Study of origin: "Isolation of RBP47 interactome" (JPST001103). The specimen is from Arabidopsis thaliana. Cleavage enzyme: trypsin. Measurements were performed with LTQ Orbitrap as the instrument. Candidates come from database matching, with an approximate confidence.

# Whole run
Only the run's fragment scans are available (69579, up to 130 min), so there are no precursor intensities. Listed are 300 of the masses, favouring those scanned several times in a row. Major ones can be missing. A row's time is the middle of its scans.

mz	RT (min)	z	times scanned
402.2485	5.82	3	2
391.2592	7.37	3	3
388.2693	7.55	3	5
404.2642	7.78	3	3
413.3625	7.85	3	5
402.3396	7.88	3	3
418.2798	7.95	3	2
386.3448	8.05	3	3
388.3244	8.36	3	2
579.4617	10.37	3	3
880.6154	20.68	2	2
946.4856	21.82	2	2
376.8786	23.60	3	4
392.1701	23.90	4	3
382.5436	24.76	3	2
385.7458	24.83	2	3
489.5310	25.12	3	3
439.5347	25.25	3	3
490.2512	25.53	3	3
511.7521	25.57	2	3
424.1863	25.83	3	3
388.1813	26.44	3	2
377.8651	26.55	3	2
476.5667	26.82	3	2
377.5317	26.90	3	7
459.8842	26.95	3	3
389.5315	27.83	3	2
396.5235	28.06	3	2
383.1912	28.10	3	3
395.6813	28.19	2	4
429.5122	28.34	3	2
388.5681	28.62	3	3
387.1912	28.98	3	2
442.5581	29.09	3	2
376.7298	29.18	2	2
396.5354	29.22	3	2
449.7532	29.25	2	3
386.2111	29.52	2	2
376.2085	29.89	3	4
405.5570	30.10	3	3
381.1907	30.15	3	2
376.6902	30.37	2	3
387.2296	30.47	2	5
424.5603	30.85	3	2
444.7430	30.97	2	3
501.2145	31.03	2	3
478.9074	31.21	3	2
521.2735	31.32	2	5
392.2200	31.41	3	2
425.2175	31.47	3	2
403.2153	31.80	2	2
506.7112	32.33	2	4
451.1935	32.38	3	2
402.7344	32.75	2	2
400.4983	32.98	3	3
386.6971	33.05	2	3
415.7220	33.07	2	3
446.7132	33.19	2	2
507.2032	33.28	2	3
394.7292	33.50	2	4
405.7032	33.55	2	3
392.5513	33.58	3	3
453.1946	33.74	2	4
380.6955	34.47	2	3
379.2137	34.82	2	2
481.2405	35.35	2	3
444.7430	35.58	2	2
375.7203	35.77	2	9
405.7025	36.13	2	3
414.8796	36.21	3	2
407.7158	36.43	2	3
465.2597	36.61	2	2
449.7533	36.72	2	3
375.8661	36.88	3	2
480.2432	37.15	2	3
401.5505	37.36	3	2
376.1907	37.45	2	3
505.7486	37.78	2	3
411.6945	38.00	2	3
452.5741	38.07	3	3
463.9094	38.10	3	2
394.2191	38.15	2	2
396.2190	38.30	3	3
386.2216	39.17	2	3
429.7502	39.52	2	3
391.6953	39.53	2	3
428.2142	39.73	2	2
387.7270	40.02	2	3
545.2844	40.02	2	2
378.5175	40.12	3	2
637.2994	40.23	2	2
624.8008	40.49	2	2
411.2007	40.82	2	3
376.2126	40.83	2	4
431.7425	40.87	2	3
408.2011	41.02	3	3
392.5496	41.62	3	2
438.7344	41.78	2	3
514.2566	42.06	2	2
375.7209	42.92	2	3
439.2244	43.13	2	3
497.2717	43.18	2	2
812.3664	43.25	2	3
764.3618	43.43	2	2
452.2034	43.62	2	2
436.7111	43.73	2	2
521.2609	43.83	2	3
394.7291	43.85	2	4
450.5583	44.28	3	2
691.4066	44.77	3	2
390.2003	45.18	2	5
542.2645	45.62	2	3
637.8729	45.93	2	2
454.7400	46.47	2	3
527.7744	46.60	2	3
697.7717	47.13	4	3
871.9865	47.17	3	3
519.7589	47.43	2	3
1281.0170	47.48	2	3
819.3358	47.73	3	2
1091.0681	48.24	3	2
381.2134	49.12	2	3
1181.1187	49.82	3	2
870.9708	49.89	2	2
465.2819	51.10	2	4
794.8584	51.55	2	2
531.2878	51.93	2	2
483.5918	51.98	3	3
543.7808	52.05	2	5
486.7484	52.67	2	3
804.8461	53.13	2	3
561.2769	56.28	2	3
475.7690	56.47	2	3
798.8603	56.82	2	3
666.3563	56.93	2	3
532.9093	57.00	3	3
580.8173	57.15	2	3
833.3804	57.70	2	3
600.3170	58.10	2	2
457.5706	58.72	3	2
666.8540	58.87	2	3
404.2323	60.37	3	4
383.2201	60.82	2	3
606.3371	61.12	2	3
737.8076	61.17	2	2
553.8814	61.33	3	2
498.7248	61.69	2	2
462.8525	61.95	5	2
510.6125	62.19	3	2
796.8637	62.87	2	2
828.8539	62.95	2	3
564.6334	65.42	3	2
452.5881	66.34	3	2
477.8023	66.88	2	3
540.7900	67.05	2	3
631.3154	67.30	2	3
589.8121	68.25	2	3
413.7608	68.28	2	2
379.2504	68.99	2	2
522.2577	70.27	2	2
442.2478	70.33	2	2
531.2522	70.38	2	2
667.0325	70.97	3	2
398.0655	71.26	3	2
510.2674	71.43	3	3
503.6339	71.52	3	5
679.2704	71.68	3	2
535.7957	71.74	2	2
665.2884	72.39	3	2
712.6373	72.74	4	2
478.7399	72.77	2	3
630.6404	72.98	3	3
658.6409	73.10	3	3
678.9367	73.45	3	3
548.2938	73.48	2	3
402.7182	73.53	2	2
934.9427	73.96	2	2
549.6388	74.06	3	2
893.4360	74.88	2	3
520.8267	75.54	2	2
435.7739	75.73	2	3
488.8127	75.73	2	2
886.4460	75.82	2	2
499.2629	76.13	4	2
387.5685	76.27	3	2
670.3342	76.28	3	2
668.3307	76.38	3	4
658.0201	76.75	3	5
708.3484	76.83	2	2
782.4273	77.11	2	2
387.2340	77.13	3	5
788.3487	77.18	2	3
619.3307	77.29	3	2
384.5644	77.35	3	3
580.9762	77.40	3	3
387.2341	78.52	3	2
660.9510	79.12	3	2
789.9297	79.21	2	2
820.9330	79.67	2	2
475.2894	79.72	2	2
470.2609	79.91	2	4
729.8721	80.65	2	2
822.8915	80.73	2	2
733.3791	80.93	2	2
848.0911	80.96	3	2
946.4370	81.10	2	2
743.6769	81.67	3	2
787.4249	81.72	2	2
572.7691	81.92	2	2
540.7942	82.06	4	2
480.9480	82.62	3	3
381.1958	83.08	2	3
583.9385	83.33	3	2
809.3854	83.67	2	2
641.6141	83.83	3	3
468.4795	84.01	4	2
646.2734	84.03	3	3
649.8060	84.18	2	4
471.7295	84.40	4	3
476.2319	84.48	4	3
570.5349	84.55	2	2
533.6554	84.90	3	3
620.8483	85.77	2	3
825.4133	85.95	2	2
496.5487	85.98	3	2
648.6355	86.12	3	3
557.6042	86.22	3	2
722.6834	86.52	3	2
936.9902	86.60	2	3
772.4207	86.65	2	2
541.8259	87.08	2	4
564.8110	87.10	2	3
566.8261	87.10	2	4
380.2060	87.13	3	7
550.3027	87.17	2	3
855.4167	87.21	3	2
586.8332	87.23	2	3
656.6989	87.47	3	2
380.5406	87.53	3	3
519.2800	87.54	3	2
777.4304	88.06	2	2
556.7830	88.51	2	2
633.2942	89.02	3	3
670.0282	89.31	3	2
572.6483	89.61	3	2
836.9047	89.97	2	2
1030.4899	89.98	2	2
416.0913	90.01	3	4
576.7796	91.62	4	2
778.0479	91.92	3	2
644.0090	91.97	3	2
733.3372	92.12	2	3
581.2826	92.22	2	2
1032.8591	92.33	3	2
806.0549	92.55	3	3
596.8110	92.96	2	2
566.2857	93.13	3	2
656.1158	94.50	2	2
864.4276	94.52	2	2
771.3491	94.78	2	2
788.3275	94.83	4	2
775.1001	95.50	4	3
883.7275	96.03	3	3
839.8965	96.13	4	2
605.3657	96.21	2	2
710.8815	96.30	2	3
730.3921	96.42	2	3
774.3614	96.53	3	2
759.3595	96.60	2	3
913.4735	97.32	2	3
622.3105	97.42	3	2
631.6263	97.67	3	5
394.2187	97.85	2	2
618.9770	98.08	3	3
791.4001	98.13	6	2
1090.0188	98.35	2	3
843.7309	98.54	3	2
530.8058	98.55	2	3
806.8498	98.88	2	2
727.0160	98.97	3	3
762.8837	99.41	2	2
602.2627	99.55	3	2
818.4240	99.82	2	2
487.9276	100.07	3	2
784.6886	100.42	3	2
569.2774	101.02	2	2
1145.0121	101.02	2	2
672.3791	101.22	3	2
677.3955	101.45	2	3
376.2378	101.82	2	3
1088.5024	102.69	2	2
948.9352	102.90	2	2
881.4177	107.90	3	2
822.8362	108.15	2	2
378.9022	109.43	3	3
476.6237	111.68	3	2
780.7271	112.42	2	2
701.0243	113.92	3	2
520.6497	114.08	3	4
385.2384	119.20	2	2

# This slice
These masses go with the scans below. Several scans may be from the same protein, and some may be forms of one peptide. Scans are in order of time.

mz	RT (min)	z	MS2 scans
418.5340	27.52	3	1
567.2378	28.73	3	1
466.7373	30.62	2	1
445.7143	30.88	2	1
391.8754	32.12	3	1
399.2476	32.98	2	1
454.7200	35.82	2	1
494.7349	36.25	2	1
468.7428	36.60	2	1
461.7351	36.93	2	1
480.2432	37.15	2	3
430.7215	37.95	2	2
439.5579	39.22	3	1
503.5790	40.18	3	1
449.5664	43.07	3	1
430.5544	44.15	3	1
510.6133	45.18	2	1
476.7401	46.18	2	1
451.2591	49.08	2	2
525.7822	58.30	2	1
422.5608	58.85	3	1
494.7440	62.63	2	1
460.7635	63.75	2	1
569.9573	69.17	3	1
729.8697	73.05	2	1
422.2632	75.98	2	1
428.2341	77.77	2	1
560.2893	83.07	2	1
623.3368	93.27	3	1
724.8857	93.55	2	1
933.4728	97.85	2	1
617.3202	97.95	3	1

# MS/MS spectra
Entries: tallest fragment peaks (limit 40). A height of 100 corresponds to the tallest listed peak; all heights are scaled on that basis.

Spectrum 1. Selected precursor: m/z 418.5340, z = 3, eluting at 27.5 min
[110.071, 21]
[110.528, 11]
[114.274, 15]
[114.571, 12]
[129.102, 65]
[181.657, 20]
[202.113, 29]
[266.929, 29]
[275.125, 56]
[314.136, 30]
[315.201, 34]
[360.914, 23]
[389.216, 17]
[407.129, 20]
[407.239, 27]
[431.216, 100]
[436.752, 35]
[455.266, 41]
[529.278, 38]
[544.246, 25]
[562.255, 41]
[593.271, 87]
Possible sequences:
1. HHGVMVGM(ox)NQK | firm, 99%
Assignments:
* 389.216 = y3
* 593.271 = y5
* 275.125 = b2
* 431.216 = b4
* 562.255 = b5
* 129.102 = y1-H2O
* 314.136 = b3-H2O
* 544.246 = b5-H2O
* 110.071 = imm H

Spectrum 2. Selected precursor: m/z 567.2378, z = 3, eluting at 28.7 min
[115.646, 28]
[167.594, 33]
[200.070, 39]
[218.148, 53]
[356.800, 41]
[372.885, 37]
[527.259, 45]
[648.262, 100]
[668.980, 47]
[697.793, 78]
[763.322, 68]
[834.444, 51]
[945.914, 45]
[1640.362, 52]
Possible sequences:
1. SSMVSDHANEDHGDAK | good, 90%
Assignments:
* 218.148 = y2
* 527.259 = y5
* 648.262 = y12(2+)
* 697.793 = y13(2+)
* 763.322 = y14(2+)

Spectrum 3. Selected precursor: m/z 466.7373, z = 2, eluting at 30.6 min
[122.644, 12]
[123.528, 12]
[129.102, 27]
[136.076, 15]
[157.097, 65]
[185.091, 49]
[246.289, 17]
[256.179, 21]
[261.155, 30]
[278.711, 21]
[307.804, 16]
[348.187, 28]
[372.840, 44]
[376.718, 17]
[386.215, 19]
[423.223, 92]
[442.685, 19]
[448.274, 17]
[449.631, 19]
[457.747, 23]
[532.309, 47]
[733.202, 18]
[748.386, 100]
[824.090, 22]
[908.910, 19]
Possible sequences:
1. SPSEALSNK | firm, 99%
Assignments:
* 261.155 = y2
* 348.187 = y3
* 532.309 = y5
* 748.386 = y7
* 423.223 = y8(2+)
* 185.091 = b2
* 129.102 = y1-H2O
* 157.097 = a2

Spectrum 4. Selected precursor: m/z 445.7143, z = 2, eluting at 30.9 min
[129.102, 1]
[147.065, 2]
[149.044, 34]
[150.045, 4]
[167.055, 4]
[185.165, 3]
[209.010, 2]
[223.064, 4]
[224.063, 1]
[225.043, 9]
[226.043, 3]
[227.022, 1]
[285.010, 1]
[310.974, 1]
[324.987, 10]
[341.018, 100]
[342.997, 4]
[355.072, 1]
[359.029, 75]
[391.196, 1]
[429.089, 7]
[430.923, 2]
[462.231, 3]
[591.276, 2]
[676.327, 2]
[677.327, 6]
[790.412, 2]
Possible sequences:
1. EGLEASER | good, 90%
Assignments:
* 391.196 = y3
* 462.231 = y4
* 591.276 = y5

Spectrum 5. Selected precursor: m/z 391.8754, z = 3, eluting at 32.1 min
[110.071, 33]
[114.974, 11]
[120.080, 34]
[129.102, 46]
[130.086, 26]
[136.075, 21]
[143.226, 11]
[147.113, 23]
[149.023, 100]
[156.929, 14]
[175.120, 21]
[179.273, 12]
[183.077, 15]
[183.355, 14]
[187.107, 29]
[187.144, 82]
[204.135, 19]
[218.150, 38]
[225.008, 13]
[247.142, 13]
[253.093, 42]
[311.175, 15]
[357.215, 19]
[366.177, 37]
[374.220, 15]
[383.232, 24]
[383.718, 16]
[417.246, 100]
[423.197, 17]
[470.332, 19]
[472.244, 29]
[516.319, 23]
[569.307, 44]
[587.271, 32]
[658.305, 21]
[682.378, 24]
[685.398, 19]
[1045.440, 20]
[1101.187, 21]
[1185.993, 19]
Possible sequences:
1. KEVDDAVAQAK | firm, 99%
Assignments:
* 147.113 = y1
* 218.150 = y2
* 417.246 = y4
* 516.319 = y5
* 357.215 = b3
* 472.244 = b4
* 587.271 = b5
* 658.305 = b6
* 129.102 = y1-H2O
* 130.086 = y1-NH3

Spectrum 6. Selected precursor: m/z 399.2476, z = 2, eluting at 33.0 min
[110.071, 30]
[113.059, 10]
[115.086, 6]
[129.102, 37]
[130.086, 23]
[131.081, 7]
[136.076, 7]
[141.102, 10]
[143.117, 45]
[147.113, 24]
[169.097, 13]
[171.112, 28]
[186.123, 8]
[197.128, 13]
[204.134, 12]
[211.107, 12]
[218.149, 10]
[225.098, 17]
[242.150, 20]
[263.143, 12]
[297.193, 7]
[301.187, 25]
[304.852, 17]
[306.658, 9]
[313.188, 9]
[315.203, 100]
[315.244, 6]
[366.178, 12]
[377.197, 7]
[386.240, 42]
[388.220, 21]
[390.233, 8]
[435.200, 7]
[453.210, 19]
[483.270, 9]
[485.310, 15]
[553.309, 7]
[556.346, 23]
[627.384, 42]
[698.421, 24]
Possible sequences:
1. VAAAVAPAK | firm, 99%
Assignments:
* 147.113 = y1
* 218.149 = y2
* 315.203 = y3
* 386.240 = y4
* 485.310 = y5
* 556.346 = y6
* 627.384 = y7
* 698.421 = y8
* 171.112 = b2
* 242.150 = b3
* 313.188 = b4
* 129.102 = y1-H2O
* 130.086 = y1-NH3
* 297.193 = y3-H2O
* 143.117 = a2
* 141.102 = int AP-CO
* 169.097 = int AP

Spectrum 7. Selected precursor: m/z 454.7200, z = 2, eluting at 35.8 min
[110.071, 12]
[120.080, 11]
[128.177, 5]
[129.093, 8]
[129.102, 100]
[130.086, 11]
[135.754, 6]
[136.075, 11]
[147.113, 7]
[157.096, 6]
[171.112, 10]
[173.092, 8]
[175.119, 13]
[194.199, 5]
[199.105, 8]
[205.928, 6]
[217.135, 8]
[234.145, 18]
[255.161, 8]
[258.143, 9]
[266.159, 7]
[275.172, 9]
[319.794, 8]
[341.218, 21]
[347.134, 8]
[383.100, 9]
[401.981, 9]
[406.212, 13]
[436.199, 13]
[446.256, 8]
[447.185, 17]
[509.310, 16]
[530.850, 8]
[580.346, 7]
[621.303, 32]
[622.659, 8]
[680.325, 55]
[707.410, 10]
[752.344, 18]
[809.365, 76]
Possible sequences:
1. VGMSQMQK | firm, 99%
Assignments:
* 147.113 = y1
* 275.172 = y2
* 406.212 = y3
* 621.303 = y5
* 752.344 = y6
* 809.365 = y7
* 157.096 = b2
* 130.086 = y1-NH3
* 258.143 = y2-NH3
* 129.102 = a2

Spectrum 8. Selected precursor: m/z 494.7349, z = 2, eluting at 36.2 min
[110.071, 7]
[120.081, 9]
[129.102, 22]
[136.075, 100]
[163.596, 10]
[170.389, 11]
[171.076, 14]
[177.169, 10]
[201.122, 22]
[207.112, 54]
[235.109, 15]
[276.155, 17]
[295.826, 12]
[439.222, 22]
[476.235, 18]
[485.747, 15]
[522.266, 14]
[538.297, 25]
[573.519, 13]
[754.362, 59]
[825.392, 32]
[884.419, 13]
Possible sequences:
1. YASEVYEK | firm, 99%
Assignments:
* 276.155 = y2
* 439.222 = y3
* 538.297 = y4
* 754.362 = y6
* 825.392 = y7
* 235.109 = b2
* 129.102 = y1-H2O
* 207.112 = a2
* 136.075 = imm Y

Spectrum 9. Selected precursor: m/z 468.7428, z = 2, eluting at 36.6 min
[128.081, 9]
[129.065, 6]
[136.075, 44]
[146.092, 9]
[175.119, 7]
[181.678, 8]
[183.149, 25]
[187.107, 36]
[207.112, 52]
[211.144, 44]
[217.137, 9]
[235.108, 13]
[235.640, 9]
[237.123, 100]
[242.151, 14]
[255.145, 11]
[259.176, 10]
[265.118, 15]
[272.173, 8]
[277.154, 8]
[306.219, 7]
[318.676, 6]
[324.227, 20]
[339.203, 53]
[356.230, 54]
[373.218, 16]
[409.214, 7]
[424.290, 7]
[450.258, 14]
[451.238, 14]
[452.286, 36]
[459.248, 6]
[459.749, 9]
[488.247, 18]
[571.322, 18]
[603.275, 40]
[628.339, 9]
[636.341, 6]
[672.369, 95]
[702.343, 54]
Possible sequences:
1. TYTTPTPR | firm, 99%
Assignments:
* 175.119 = y1
* 272.173 = y2
* 373.218 = y3
* 235.640 = y4(2+)
* 571.322 = y5
* 672.369 = y6
* 265.118 = b2
* 255.145 = y2-NH3
* 409.214 = y7-H2O(2+)
* 237.123 = a2
* 136.075 = imm Y

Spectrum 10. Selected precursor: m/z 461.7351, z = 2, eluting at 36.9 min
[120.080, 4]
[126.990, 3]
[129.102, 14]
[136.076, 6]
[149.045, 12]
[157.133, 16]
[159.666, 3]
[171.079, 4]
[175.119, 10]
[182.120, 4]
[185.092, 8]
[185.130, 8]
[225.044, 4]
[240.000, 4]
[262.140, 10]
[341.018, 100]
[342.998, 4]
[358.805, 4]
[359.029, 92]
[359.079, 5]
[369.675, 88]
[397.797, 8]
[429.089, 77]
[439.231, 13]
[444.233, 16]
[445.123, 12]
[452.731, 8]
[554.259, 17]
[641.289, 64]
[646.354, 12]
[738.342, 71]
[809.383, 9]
Possible sequences:
1. IAPSDTYR | firm, 99%
Assignments:
* 175.119 = y1
* 439.231 = y3
* 554.259 = y4
* 641.289 = y5
* 738.342 = y6
* 369.675 = y6(2+)
* 809.383 = y7
* 185.130 = b2
* 157.133 = a2
* 452.731 = prec-H2O(2+)
* 185.092 = int PS
* 136.076 = imm Y

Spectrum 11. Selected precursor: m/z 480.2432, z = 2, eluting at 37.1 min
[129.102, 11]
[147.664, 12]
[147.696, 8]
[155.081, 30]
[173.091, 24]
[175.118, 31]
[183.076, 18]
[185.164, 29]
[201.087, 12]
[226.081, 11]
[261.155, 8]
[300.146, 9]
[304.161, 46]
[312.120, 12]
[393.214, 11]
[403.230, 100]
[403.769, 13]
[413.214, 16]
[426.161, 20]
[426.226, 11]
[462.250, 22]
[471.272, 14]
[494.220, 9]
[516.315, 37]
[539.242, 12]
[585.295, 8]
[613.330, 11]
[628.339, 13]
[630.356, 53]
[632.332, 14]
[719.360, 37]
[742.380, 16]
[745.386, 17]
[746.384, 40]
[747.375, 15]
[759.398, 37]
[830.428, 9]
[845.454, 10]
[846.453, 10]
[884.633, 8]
Possible sequences:
1. EAENIVER | firm, 99%
Assignments:
* 175.118 = y1
* 304.161 = y2
* 403.230 = y3
* 516.315 = y4
* 630.356 = y5
* 759.398 = y6
* 830.428 = y7
* 201.087 = b2
* 613.330 = y5-NH3
* 183.076 = b2-H2O
* 312.120 = b3-H2O
* 426.161 = b4-H2O
* 539.242 = b5-H2O
* 173.091 = a2

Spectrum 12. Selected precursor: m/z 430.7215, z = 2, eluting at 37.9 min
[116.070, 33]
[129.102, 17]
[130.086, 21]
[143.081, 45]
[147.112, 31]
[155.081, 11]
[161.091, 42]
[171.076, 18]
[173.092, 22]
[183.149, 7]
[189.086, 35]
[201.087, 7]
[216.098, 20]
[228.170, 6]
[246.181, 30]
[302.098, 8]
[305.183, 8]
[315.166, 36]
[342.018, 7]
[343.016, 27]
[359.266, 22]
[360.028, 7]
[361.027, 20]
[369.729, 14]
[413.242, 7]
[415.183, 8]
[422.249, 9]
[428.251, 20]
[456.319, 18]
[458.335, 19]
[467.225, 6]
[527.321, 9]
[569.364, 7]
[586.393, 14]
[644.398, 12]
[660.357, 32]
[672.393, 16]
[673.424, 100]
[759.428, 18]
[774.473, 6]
Possible sequences:
1. AEGEDLVK | firm, 98%
Assignments:
* 147.112 = y1
* 246.181 = y2
* 359.266 = y3
* 660.357 = y6
* 201.087 = b2
* 129.102 = y1-H2O
* 130.086 = y1-NH3
* 228.170 = y2-H2O
* 173.092 = a2
* 302.098 = int GED
* 415.183 = int GEDL

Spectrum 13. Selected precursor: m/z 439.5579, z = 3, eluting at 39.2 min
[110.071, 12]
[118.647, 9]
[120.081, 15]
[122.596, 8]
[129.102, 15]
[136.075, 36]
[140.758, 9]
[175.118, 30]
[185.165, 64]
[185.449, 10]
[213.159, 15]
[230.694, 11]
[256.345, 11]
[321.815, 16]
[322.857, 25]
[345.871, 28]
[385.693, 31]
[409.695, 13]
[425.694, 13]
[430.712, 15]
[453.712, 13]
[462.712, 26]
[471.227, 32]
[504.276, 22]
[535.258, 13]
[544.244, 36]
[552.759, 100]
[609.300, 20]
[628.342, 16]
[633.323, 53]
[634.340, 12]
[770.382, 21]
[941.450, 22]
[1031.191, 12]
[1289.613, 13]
Possible sequences:
1. VIYGNHEETVR | firm, 99%
Assignments:
* 175.118 = y1
* 504.276 = y4
* 633.323 = y5
* 770.382 = y6
* 385.693 = y6(2+)
* 941.450 = y8
* 471.227 = y8(2+)
* 552.759 = y9(2+)
* 609.300 = y10(2+)
* 213.159 = b2
* 544.244 = y9-NH3(2+)
* 462.712 = b8-H2O(2+)
* 185.165 = a2
* 110.071 = imm H
* 136.075 = imm Y

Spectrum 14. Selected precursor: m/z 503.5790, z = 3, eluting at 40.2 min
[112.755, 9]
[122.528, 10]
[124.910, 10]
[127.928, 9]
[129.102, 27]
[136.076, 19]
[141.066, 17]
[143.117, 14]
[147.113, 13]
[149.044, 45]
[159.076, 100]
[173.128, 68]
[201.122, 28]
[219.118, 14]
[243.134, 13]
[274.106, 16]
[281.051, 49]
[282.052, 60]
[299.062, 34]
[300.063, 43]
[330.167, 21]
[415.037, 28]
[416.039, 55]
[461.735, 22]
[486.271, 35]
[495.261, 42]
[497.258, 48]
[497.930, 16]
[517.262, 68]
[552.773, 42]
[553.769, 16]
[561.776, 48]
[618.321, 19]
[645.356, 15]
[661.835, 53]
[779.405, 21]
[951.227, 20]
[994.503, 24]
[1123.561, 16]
Possible sequences:
1. DASIEAYNKPGSEK | firm, 99%
Assignments:
* 147.113 = y1
* 517.262 = y5
* 645.356 = y6
* 461.735 = y8(2+)
* 497.258 = y9(2+)
* 561.776 = y10(2+)
* 618.321 = y11(2+)
* 661.835 = y12(2+)
* 274.106 = b3
* 129.102 = y1-H2O
* 552.773 = y10-H2O(2+)
* 159.076 = a2
* 330.167 = int SIE
* 136.076 = imm Y

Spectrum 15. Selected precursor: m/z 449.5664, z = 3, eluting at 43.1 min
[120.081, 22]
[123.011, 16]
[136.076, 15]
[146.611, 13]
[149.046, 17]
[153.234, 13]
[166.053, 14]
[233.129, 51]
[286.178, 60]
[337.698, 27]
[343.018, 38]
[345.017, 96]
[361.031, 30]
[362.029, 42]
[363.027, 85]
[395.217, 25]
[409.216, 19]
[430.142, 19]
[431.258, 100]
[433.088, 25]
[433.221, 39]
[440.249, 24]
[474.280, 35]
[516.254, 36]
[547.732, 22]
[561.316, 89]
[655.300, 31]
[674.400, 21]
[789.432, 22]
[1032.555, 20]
Possible sequences:
1. QAVQMDISGNRK | good, 90%
Assignments:
* 474.280 = y4
* 561.316 = y5
* 674.400 = y6
* 337.698 = y6(2+)
* 789.432 = y7
* 395.217 = y7(2+)
* 516.254 = y9-NH3(2+)
* 409.216 = b4-H2O
* 655.300 = b6-H2O

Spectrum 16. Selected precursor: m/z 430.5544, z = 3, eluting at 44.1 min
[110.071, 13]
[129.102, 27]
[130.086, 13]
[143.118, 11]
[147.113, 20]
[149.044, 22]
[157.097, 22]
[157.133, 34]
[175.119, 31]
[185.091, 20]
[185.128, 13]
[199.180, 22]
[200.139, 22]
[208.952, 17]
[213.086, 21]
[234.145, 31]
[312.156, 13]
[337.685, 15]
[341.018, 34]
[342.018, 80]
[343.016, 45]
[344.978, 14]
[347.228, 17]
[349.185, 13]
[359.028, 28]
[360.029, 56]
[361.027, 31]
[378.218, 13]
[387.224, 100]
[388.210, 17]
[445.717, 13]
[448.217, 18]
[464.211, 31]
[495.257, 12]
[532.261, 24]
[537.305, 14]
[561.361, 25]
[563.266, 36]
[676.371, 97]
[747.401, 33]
Possible sequences:
1. QTAVDTHFATAK | firm, 99%
Assignments:
* 147.113 = y1
* 537.305 = y5
* 337.685 = y6(2+)
* 388.210 = y7(2+)
* 445.717 = y8(2+)
* 495.257 = y9(2+)
* 129.102 = y1-H2O
* 130.086 = y1-NH3
* 200.139 = y2-H2O
* 213.086 = b2-NH3
* 563.266 = b11-H2O(2+)
* 110.071 = imm H

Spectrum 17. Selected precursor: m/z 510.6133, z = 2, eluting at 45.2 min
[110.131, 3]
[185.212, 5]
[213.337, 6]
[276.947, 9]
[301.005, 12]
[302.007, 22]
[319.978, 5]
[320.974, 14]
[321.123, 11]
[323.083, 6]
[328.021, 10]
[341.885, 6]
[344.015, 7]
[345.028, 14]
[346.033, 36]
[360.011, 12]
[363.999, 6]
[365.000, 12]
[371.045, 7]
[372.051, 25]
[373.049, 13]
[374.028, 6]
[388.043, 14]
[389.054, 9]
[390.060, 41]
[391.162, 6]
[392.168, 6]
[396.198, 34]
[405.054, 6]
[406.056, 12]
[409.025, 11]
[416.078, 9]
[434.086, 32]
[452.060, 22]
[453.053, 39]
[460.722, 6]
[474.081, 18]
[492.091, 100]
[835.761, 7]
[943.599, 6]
Possible sequences: none found

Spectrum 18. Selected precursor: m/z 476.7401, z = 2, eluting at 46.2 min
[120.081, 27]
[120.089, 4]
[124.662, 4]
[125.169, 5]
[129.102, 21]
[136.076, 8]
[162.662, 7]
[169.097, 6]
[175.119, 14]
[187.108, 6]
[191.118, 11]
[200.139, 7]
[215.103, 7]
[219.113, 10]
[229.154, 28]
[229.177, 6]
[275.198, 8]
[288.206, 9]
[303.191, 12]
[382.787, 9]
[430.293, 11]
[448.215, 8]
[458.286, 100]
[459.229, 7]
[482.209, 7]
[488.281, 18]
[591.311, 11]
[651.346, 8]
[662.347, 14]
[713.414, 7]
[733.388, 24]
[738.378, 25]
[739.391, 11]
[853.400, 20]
Possible sequences:
1. VDSYAELR | firm, 99%
Assignments:
* 175.119 = y1
* 288.206 = y2
* 488.281 = y4
* 651.346 = y5
* 738.378 = y6
* 853.400 = y7
* 215.103 = b2
* 187.108 = a2
* 136.076 = imm Y

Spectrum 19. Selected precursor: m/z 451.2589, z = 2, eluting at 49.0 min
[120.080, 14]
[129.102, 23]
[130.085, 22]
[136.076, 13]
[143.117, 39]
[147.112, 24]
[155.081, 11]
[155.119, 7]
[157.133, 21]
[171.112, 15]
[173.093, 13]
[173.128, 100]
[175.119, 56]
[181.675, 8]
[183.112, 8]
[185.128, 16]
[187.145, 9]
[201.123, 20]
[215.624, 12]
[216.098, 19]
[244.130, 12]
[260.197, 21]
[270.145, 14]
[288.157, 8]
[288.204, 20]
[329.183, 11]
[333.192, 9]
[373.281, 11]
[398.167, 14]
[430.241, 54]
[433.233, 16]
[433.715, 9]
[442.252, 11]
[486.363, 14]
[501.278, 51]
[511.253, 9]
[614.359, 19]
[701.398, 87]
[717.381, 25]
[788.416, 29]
Possible sequences:
1. SLSIAPTGR | firm, 99%
Assignments:
* 175.119 = y1
* 333.192 = y3
* 430.241 = y4
* 215.624 = y4(2+)
* 501.278 = y5
* 614.359 = y6
* 701.398 = y7
* 201.123 = b2
* 288.157 = b3
* 183.112 = b2-H2O
* 270.145 = b3-H2O
* 173.128 = a2
* 442.252 = prec-H2O(2+)
* 157.133 = int IA-CO
* 185.128 = int IA

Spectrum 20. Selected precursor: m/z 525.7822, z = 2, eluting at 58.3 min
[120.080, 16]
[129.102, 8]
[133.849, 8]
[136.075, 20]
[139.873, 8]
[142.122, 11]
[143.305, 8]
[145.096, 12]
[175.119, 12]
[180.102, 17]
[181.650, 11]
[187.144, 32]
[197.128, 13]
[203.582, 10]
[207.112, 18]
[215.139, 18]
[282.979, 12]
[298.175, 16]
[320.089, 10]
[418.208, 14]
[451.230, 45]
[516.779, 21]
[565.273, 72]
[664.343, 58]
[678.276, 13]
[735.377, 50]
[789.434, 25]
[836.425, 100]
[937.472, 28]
Possible sequences:
1. LTTAVFNER | firm, 99%
Assignments:
* 175.119 = y1
* 418.208 = y3
* 565.273 = y4
* 664.343 = y5
* 735.377 = y6
* 836.425 = y7
* 937.472 = y8
* 215.139 = b2
* 197.128 = b2-H2O
* 298.175 = b3-H2O
* 187.144 = a2
* 516.779 = prec-H2O(2+)
* 120.080 = imm F

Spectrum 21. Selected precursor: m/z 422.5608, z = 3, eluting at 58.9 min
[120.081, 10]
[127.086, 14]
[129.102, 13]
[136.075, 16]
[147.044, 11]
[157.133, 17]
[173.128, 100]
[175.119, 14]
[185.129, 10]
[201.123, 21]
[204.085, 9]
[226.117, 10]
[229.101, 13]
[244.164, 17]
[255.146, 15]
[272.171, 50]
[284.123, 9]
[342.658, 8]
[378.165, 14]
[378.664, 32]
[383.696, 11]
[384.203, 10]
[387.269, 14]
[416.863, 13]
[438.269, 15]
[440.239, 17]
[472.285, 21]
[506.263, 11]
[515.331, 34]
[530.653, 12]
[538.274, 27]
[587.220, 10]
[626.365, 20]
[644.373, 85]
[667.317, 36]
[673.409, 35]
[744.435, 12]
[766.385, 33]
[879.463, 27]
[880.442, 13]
Possible sequences:
1. LAAMLVEHEPR | firm, 99%
Assignments:
* 175.119 = y1
* 272.171 = y2
* 538.274 = y4
* 667.317 = y5
* 766.385 = y6
* 383.696 = y6(2+)
* 879.463 = y7
* 440.239 = y7(2+)
* 185.129 = b2
* 255.146 = y2-NH3
* 157.133 = a2

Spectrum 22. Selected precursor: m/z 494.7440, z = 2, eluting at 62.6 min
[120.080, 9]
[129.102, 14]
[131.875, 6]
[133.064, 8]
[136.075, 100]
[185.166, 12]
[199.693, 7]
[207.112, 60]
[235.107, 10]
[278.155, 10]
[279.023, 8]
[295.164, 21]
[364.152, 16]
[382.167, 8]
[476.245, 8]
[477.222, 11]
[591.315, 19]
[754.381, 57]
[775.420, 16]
Possible sequences:
1. AYYAELMK | good, 90%
Assignments:
* 278.155 = y2
* 591.315 = y5
* 754.381 = y6
* 235.107 = b2
* 129.102 = y1-H2O
* 207.112 = a2
* 364.152 = int YAE
* 136.075 = imm Y

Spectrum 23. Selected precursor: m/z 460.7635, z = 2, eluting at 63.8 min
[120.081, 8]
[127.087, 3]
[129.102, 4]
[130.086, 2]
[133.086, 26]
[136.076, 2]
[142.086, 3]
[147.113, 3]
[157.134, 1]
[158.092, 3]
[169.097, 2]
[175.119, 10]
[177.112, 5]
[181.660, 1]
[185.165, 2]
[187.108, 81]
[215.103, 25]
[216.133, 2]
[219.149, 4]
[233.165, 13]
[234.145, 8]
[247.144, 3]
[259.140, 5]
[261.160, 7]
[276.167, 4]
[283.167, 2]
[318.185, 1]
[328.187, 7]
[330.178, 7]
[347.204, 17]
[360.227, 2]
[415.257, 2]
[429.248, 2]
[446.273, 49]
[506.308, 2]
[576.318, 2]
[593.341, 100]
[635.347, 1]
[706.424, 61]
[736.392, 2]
Possible sequences:
1. DVIFVATR | firm, 99%
Assignments:
* 175.119 = y1
* 276.167 = y2
* 347.204 = y3
* 446.273 = y4
* 593.341 = y5
* 706.424 = y6
* 215.103 = b2
* 328.187 = b3
* 158.092 = y1-NH3
* 259.140 = y2-NH3
* 330.178 = y3-NH3
* 429.248 = y4-NH3
* 576.318 = y5-NH3
* 187.108 = a2
* 219.149 = int FV-CO
* 233.165 = int IF-CO
* 247.144 = int FV
* 261.160 = int IF
* 360.227 = int VIF
* 120.081 = imm F

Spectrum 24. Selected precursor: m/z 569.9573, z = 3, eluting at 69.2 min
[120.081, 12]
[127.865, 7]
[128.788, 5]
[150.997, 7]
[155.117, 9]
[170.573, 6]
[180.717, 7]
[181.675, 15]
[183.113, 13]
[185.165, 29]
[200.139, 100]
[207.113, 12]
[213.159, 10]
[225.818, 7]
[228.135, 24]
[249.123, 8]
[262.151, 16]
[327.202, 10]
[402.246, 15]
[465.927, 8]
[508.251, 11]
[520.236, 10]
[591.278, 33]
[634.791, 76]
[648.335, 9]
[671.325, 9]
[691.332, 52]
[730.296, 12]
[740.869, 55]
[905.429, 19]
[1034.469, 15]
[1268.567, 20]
Possible sequences:
1. NIVISFEEQKEESR | firm, 99%
Assignments:
* 262.151 = y2
* 520.236 = y4
* 648.335 = y5
* 905.429 = y7
* 1034.469 = y8
* 591.278 = y9(2+)
* 1268.567 = y10
* 634.791 = y10(2+)
* 691.332 = y11(2+)
* 740.869 = y12(2+)
* 228.135 = b2
* 327.202 = b3
* 200.139 = a2
* 185.165 = int IV-CO
* 213.159 = int IV
* 120.081 = imm F

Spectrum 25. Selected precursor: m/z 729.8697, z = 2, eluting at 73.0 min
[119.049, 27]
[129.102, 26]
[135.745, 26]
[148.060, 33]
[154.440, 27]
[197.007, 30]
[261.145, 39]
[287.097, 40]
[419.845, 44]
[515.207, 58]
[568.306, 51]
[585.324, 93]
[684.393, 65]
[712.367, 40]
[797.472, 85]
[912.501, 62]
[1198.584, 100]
Possible sequences:
1. VKDEIVLDGNDIE | firm, 99%
Assignments:
* 148.060 = y1
* 261.145 = y2
* 585.324 = b5
* 684.393 = b6
* 797.472 = b7
* 912.501 = b8
* 1198.584 = b11
* 568.306 = b5-NH3
* 287.097 = int DGN

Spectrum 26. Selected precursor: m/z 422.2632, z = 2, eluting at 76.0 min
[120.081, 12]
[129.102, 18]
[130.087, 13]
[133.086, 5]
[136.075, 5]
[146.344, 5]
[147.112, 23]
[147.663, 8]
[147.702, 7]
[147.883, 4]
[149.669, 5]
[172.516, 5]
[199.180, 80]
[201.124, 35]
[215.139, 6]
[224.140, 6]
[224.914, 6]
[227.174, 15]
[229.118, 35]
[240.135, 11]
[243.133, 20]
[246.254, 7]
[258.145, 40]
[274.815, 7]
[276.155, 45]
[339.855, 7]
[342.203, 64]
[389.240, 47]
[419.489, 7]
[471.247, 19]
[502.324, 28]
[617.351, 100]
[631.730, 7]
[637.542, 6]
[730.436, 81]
Possible sequences:
1. ILDILEK | tentative, 50%
2. ILDLIEK | tentative, 50%
The I/L forms fit the peaks equally well.
Assignments for the leading candidate:
* 147.112 = y1
* 276.155 = y2
* 389.240 = y3
* 502.324 = y4
* 617.351 = y5
* 730.436 = y6
* 227.174 = b2
* 342.203 = b3
* 129.102 = y1-H2O
* 130.087 = y1-NH3
* 258.145 = y2-H2O
* 199.180 = a2
* 201.124 = int LD-CO
* 215.139 = int LE-CO
* 229.118 = int LD
* 243.133 = int LE
* 471.247 = int DILE

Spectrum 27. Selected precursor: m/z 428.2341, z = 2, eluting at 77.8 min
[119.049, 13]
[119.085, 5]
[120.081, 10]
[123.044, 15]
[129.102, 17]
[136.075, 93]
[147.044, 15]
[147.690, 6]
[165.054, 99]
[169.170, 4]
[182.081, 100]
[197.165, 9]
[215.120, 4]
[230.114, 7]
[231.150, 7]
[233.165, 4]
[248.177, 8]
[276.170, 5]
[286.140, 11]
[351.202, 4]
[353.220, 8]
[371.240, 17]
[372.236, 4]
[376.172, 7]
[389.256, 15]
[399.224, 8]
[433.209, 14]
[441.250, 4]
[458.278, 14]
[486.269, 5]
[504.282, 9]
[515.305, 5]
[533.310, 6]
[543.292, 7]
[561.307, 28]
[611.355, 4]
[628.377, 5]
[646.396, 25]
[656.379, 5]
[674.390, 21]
Possible sequences:
1. KFLDGIY | firm, 98%
Assignments:
* 182.081 = y1
* 276.170 = b2
* 389.256 = b3
* 504.282 = b4
* 561.307 = b5
* 674.390 = b6
* 371.240 = b3-H2O
* 486.269 = b4-H2O
* 543.292 = b5-H2O
* 656.379 = b6-H2O
* 248.177 = a2
* 533.310 = a5
* 646.396 = a6
* 286.140 = int LDG
* 399.224 = int LDGI
* 433.209 = int FLDG
* 120.081 = imm F
* 136.075 = imm Y

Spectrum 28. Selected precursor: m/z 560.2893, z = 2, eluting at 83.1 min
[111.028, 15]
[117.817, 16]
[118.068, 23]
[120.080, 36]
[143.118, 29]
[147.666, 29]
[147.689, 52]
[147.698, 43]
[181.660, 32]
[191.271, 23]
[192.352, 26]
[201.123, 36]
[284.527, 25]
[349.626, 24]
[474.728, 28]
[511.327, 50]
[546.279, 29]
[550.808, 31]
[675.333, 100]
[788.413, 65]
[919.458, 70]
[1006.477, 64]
Possible sequences:
1. LSMLEEIER | firm, 99%
Assignments:
* 546.279 = y4
* 675.333 = y5
* 788.413 = y6
* 919.458 = y7
* 1006.477 = y8
* 201.123 = b2

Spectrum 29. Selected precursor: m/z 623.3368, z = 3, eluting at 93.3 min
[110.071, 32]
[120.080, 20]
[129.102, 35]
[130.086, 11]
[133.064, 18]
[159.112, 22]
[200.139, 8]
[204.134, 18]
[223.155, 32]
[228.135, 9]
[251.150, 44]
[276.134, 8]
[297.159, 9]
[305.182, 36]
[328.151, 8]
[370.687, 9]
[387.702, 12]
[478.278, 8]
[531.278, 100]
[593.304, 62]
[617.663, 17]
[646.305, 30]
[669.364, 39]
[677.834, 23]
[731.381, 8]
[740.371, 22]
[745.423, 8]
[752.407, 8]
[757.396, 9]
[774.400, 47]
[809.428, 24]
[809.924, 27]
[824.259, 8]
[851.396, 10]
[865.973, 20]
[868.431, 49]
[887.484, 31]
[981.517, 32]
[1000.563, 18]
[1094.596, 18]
Possible sequences:
1. HLNLDFQLIKDPETGK | firm, 99%
Assignments:
* 204.134 = y2
* 305.182 = y3
* 531.278 = y5
* 646.305 = y6
* 774.400 = y7
* 387.702 = y7(2+)
* 887.484 = y8
* 1000.563 = y9
* 752.407 = y13(2+)
* 809.428 = y14(2+)
* 865.973 = y15(2+)
* 251.150 = b2
* 478.278 = b4
* 593.304 = b5
* 297.159 = b5(2+)
* 740.371 = b6
* 370.687 = b6(2+)
* 868.431 = b7
* 981.517 = b8
* 1094.596 = b9
* 669.364 = b11(2+)
* 129.102 = y1-H2O
* 130.086 = y1-NH3
* 223.155 = a2
* 617.663 = prec-NH3(3+)
* 200.139 = int LN-CO
* 228.135 = int LN
* 276.134 = int FQ
* 328.151 = int PET
* 110.071 = imm H
* 120.080 = imm F
* 809.924 = y14(2+) 13C

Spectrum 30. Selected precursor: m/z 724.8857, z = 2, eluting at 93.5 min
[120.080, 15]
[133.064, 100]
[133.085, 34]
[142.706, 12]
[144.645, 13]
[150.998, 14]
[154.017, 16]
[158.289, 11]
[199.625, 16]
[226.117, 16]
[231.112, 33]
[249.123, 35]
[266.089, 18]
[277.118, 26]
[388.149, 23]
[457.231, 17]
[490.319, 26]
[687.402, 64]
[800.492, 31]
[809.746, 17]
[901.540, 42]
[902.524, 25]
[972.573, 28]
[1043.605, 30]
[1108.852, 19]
Possible sequences:
1. EFEAATIGLEQLK | firm, 99%
Assignments:
* 687.402 = y6
* 800.492 = y7
* 901.540 = y8
* 972.573 = y9
* 1043.605 = y10
* 277.118 = b2
* 388.149 = b3-H2O
* 249.123 = a2
* 120.080 = imm F

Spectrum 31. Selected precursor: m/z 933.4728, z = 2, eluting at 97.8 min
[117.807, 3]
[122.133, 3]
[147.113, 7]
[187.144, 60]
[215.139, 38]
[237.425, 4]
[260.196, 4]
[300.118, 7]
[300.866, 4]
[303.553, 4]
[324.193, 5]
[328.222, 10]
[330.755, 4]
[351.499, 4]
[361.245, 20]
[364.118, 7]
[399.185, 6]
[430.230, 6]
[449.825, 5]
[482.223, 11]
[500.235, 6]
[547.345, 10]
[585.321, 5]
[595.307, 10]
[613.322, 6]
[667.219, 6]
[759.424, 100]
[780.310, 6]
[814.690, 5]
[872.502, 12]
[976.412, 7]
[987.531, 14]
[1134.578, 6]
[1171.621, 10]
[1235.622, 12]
Possible sequences:
1. TILSSETM(ox)DIPDSVTIK | firm, 99%
Assignments:
* 147.113 = y1
* 260.196 = y2
* 361.245 = y3
* 547.345 = y5
* 759.424 = y7
* 872.502 = y8
* 987.531 = y9
* 1134.578 = y10
* 1235.622 = y11
* 215.139 = b2
* 328.222 = b3
* 1171.621 = y11-CH4SO
* 613.322 = b6-H2O
* 187.144 = a2
* 300.118 = int PDS
* 364.118 = int TM(ox)D
* 399.185 = int PDSV
* 500.235 = int PDSVT

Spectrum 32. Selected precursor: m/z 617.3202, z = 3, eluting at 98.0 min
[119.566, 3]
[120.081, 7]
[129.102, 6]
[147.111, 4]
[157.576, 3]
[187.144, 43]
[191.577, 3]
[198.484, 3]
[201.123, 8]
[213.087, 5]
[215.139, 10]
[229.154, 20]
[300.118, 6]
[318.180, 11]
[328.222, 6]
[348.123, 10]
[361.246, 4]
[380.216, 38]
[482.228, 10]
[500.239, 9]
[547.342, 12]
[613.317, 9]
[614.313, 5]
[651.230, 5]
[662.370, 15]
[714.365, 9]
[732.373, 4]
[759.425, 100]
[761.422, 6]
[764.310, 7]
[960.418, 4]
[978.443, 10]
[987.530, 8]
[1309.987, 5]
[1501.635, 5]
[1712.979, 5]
Against scan 31, this peptide measures about 15.99 Da lighter. The peaks in common include that scan's b2, b3, y1, y3, y5, y7 and y9.
Possible sequences:
1. TILSSETMDIPDSVTIK | firm, 99%
Assignments:
* 147.111 = y1
* 361.246 = y3
* 547.342 = y5
* 662.370 = y6
* 759.425 = y7
* 380.216 = y7(2+)
* 987.530 = y9
* 215.139 = b2
* 328.222 = b3
* 732.373 = b7
* 978.443 = b9
* 129.102 = y1-H2O
* 613.317 = b6-H2O
* 714.365 = b7-H2O
* 960.418 = b9-H2O
* 187.144 = a2
* 201.123 = int LS
* 213.087 = int PD
* 300.118 = int PDS
* 348.123 = int TMD

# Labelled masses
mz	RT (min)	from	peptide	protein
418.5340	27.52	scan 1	HHGVMVGM(ox)NQK	ACT8 (or a close relative)
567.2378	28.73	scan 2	SSMVSDHANEDHGDAK	hypothetical protein (A0A384KM82)
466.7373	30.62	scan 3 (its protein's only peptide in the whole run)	SPSEALSNK	T20H2.23 (rests on one peptide)
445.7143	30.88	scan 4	EGLEASER	TSA1
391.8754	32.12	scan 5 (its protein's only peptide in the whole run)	KEVDDAVAQAK	IAR4 (rests on one peptide)
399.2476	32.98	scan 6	VAAAVAPAK	At2g30620
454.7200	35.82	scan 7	VGMSQMQK	CHR17 (or a close relative)
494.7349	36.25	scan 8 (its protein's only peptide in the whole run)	YASEVYEK	MSD1 (rests on one peptide)
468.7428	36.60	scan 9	TYTTPTPR	PWP2
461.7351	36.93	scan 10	IAPSDTYR	hypothetical protein (A0A384KM82)
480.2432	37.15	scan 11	EAENIVER	BETAB-AD (or a close relative)
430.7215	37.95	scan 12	AEGEDLVK	T6K12.12
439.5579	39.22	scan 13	VIYGNHEETVR	MKK4
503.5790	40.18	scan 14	DASIEAYNKPGSEK	CHR17 (or a close relative)
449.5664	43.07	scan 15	QAVQMDISGNRK	RPS7B
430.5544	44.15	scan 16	QTAVDTHFATAK	TSA1
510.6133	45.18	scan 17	unknown	-
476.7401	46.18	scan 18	VDSYAELR	NUA
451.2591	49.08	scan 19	SLSIAPTGR	PWP2
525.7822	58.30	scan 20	LTTAVFNER	PWP2
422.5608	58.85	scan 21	LAAMLVEHEPR	VCL1
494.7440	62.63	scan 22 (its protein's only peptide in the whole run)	AYYAELMK	HTH TFE/IIEalpha-type domain-containing protein (A0A178W3V3) (rests on one peptide)
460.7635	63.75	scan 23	DVIFVATR	RPS7B
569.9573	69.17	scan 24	NIVISFEEQKEESR	rps15
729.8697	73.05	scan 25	VKDEIVLDGNDIE	RPL9B
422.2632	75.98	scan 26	ILDILEK (I or L uncertain)	rpoA (or a close relative)
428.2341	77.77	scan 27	KFLDGIY	RPL9B (or a close relative)
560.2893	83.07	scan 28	LSMLEEIER	TSA1
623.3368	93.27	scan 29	HLNLDFQLIKDPETGK	RPL9B
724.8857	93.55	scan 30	EFEAATIGLEQLK	TSA1
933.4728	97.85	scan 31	TILSSETM(ox)DIPDSVTIK	RPL9B
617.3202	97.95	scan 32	TILSSETMDIPDSVTIK	RPL9B

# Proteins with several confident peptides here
- Scans 2 and 10: 2 peptides of hypothetical protein (At3g04470, A0A384KM82). These scans cover residues 168-175 and 421-436 of its 640 residues.
- Scans 4, 16, 28 and 30: 4 peptides of TSK-associating protein 1 (TSA1, F4ICX9). These scans cover residues 259-267, 382-394, 632-639 and 658-669 of its 759 residues.
- Scans 7 and 14: 2 peptides of ISWI chromatin-remodeling complex ATPase CHR17 (CHR17, F4JY24). These scans cover residues 428-435 and 551-564 of its 1069 residues. Each could also come from a close relative.
- Scans 9, 19 and 20: 3 peptides of Periodic tryptophan protein 2 (PWP2, Q8VYZ5). These scans cover residues 349-357, 468-475 and 727-735 of its 900 residues.
- Scans 15 and 23: 2 peptides of Small ribosomal subunit protein eS7y (RPS7B, Q9M885). These scans cover residues 48-59 and 92-99 of its 191 residues.
- Scans 25, 27, 29, 31 and 32: 4 peptides of Large ribosomal subunit protein uL6z/uL6y (RPL9B, P49209). These scans cover residues 3-19, 40-55, 143-155 and 177-183 of its 194 residues. 1 of the peptides could also come from a close relative.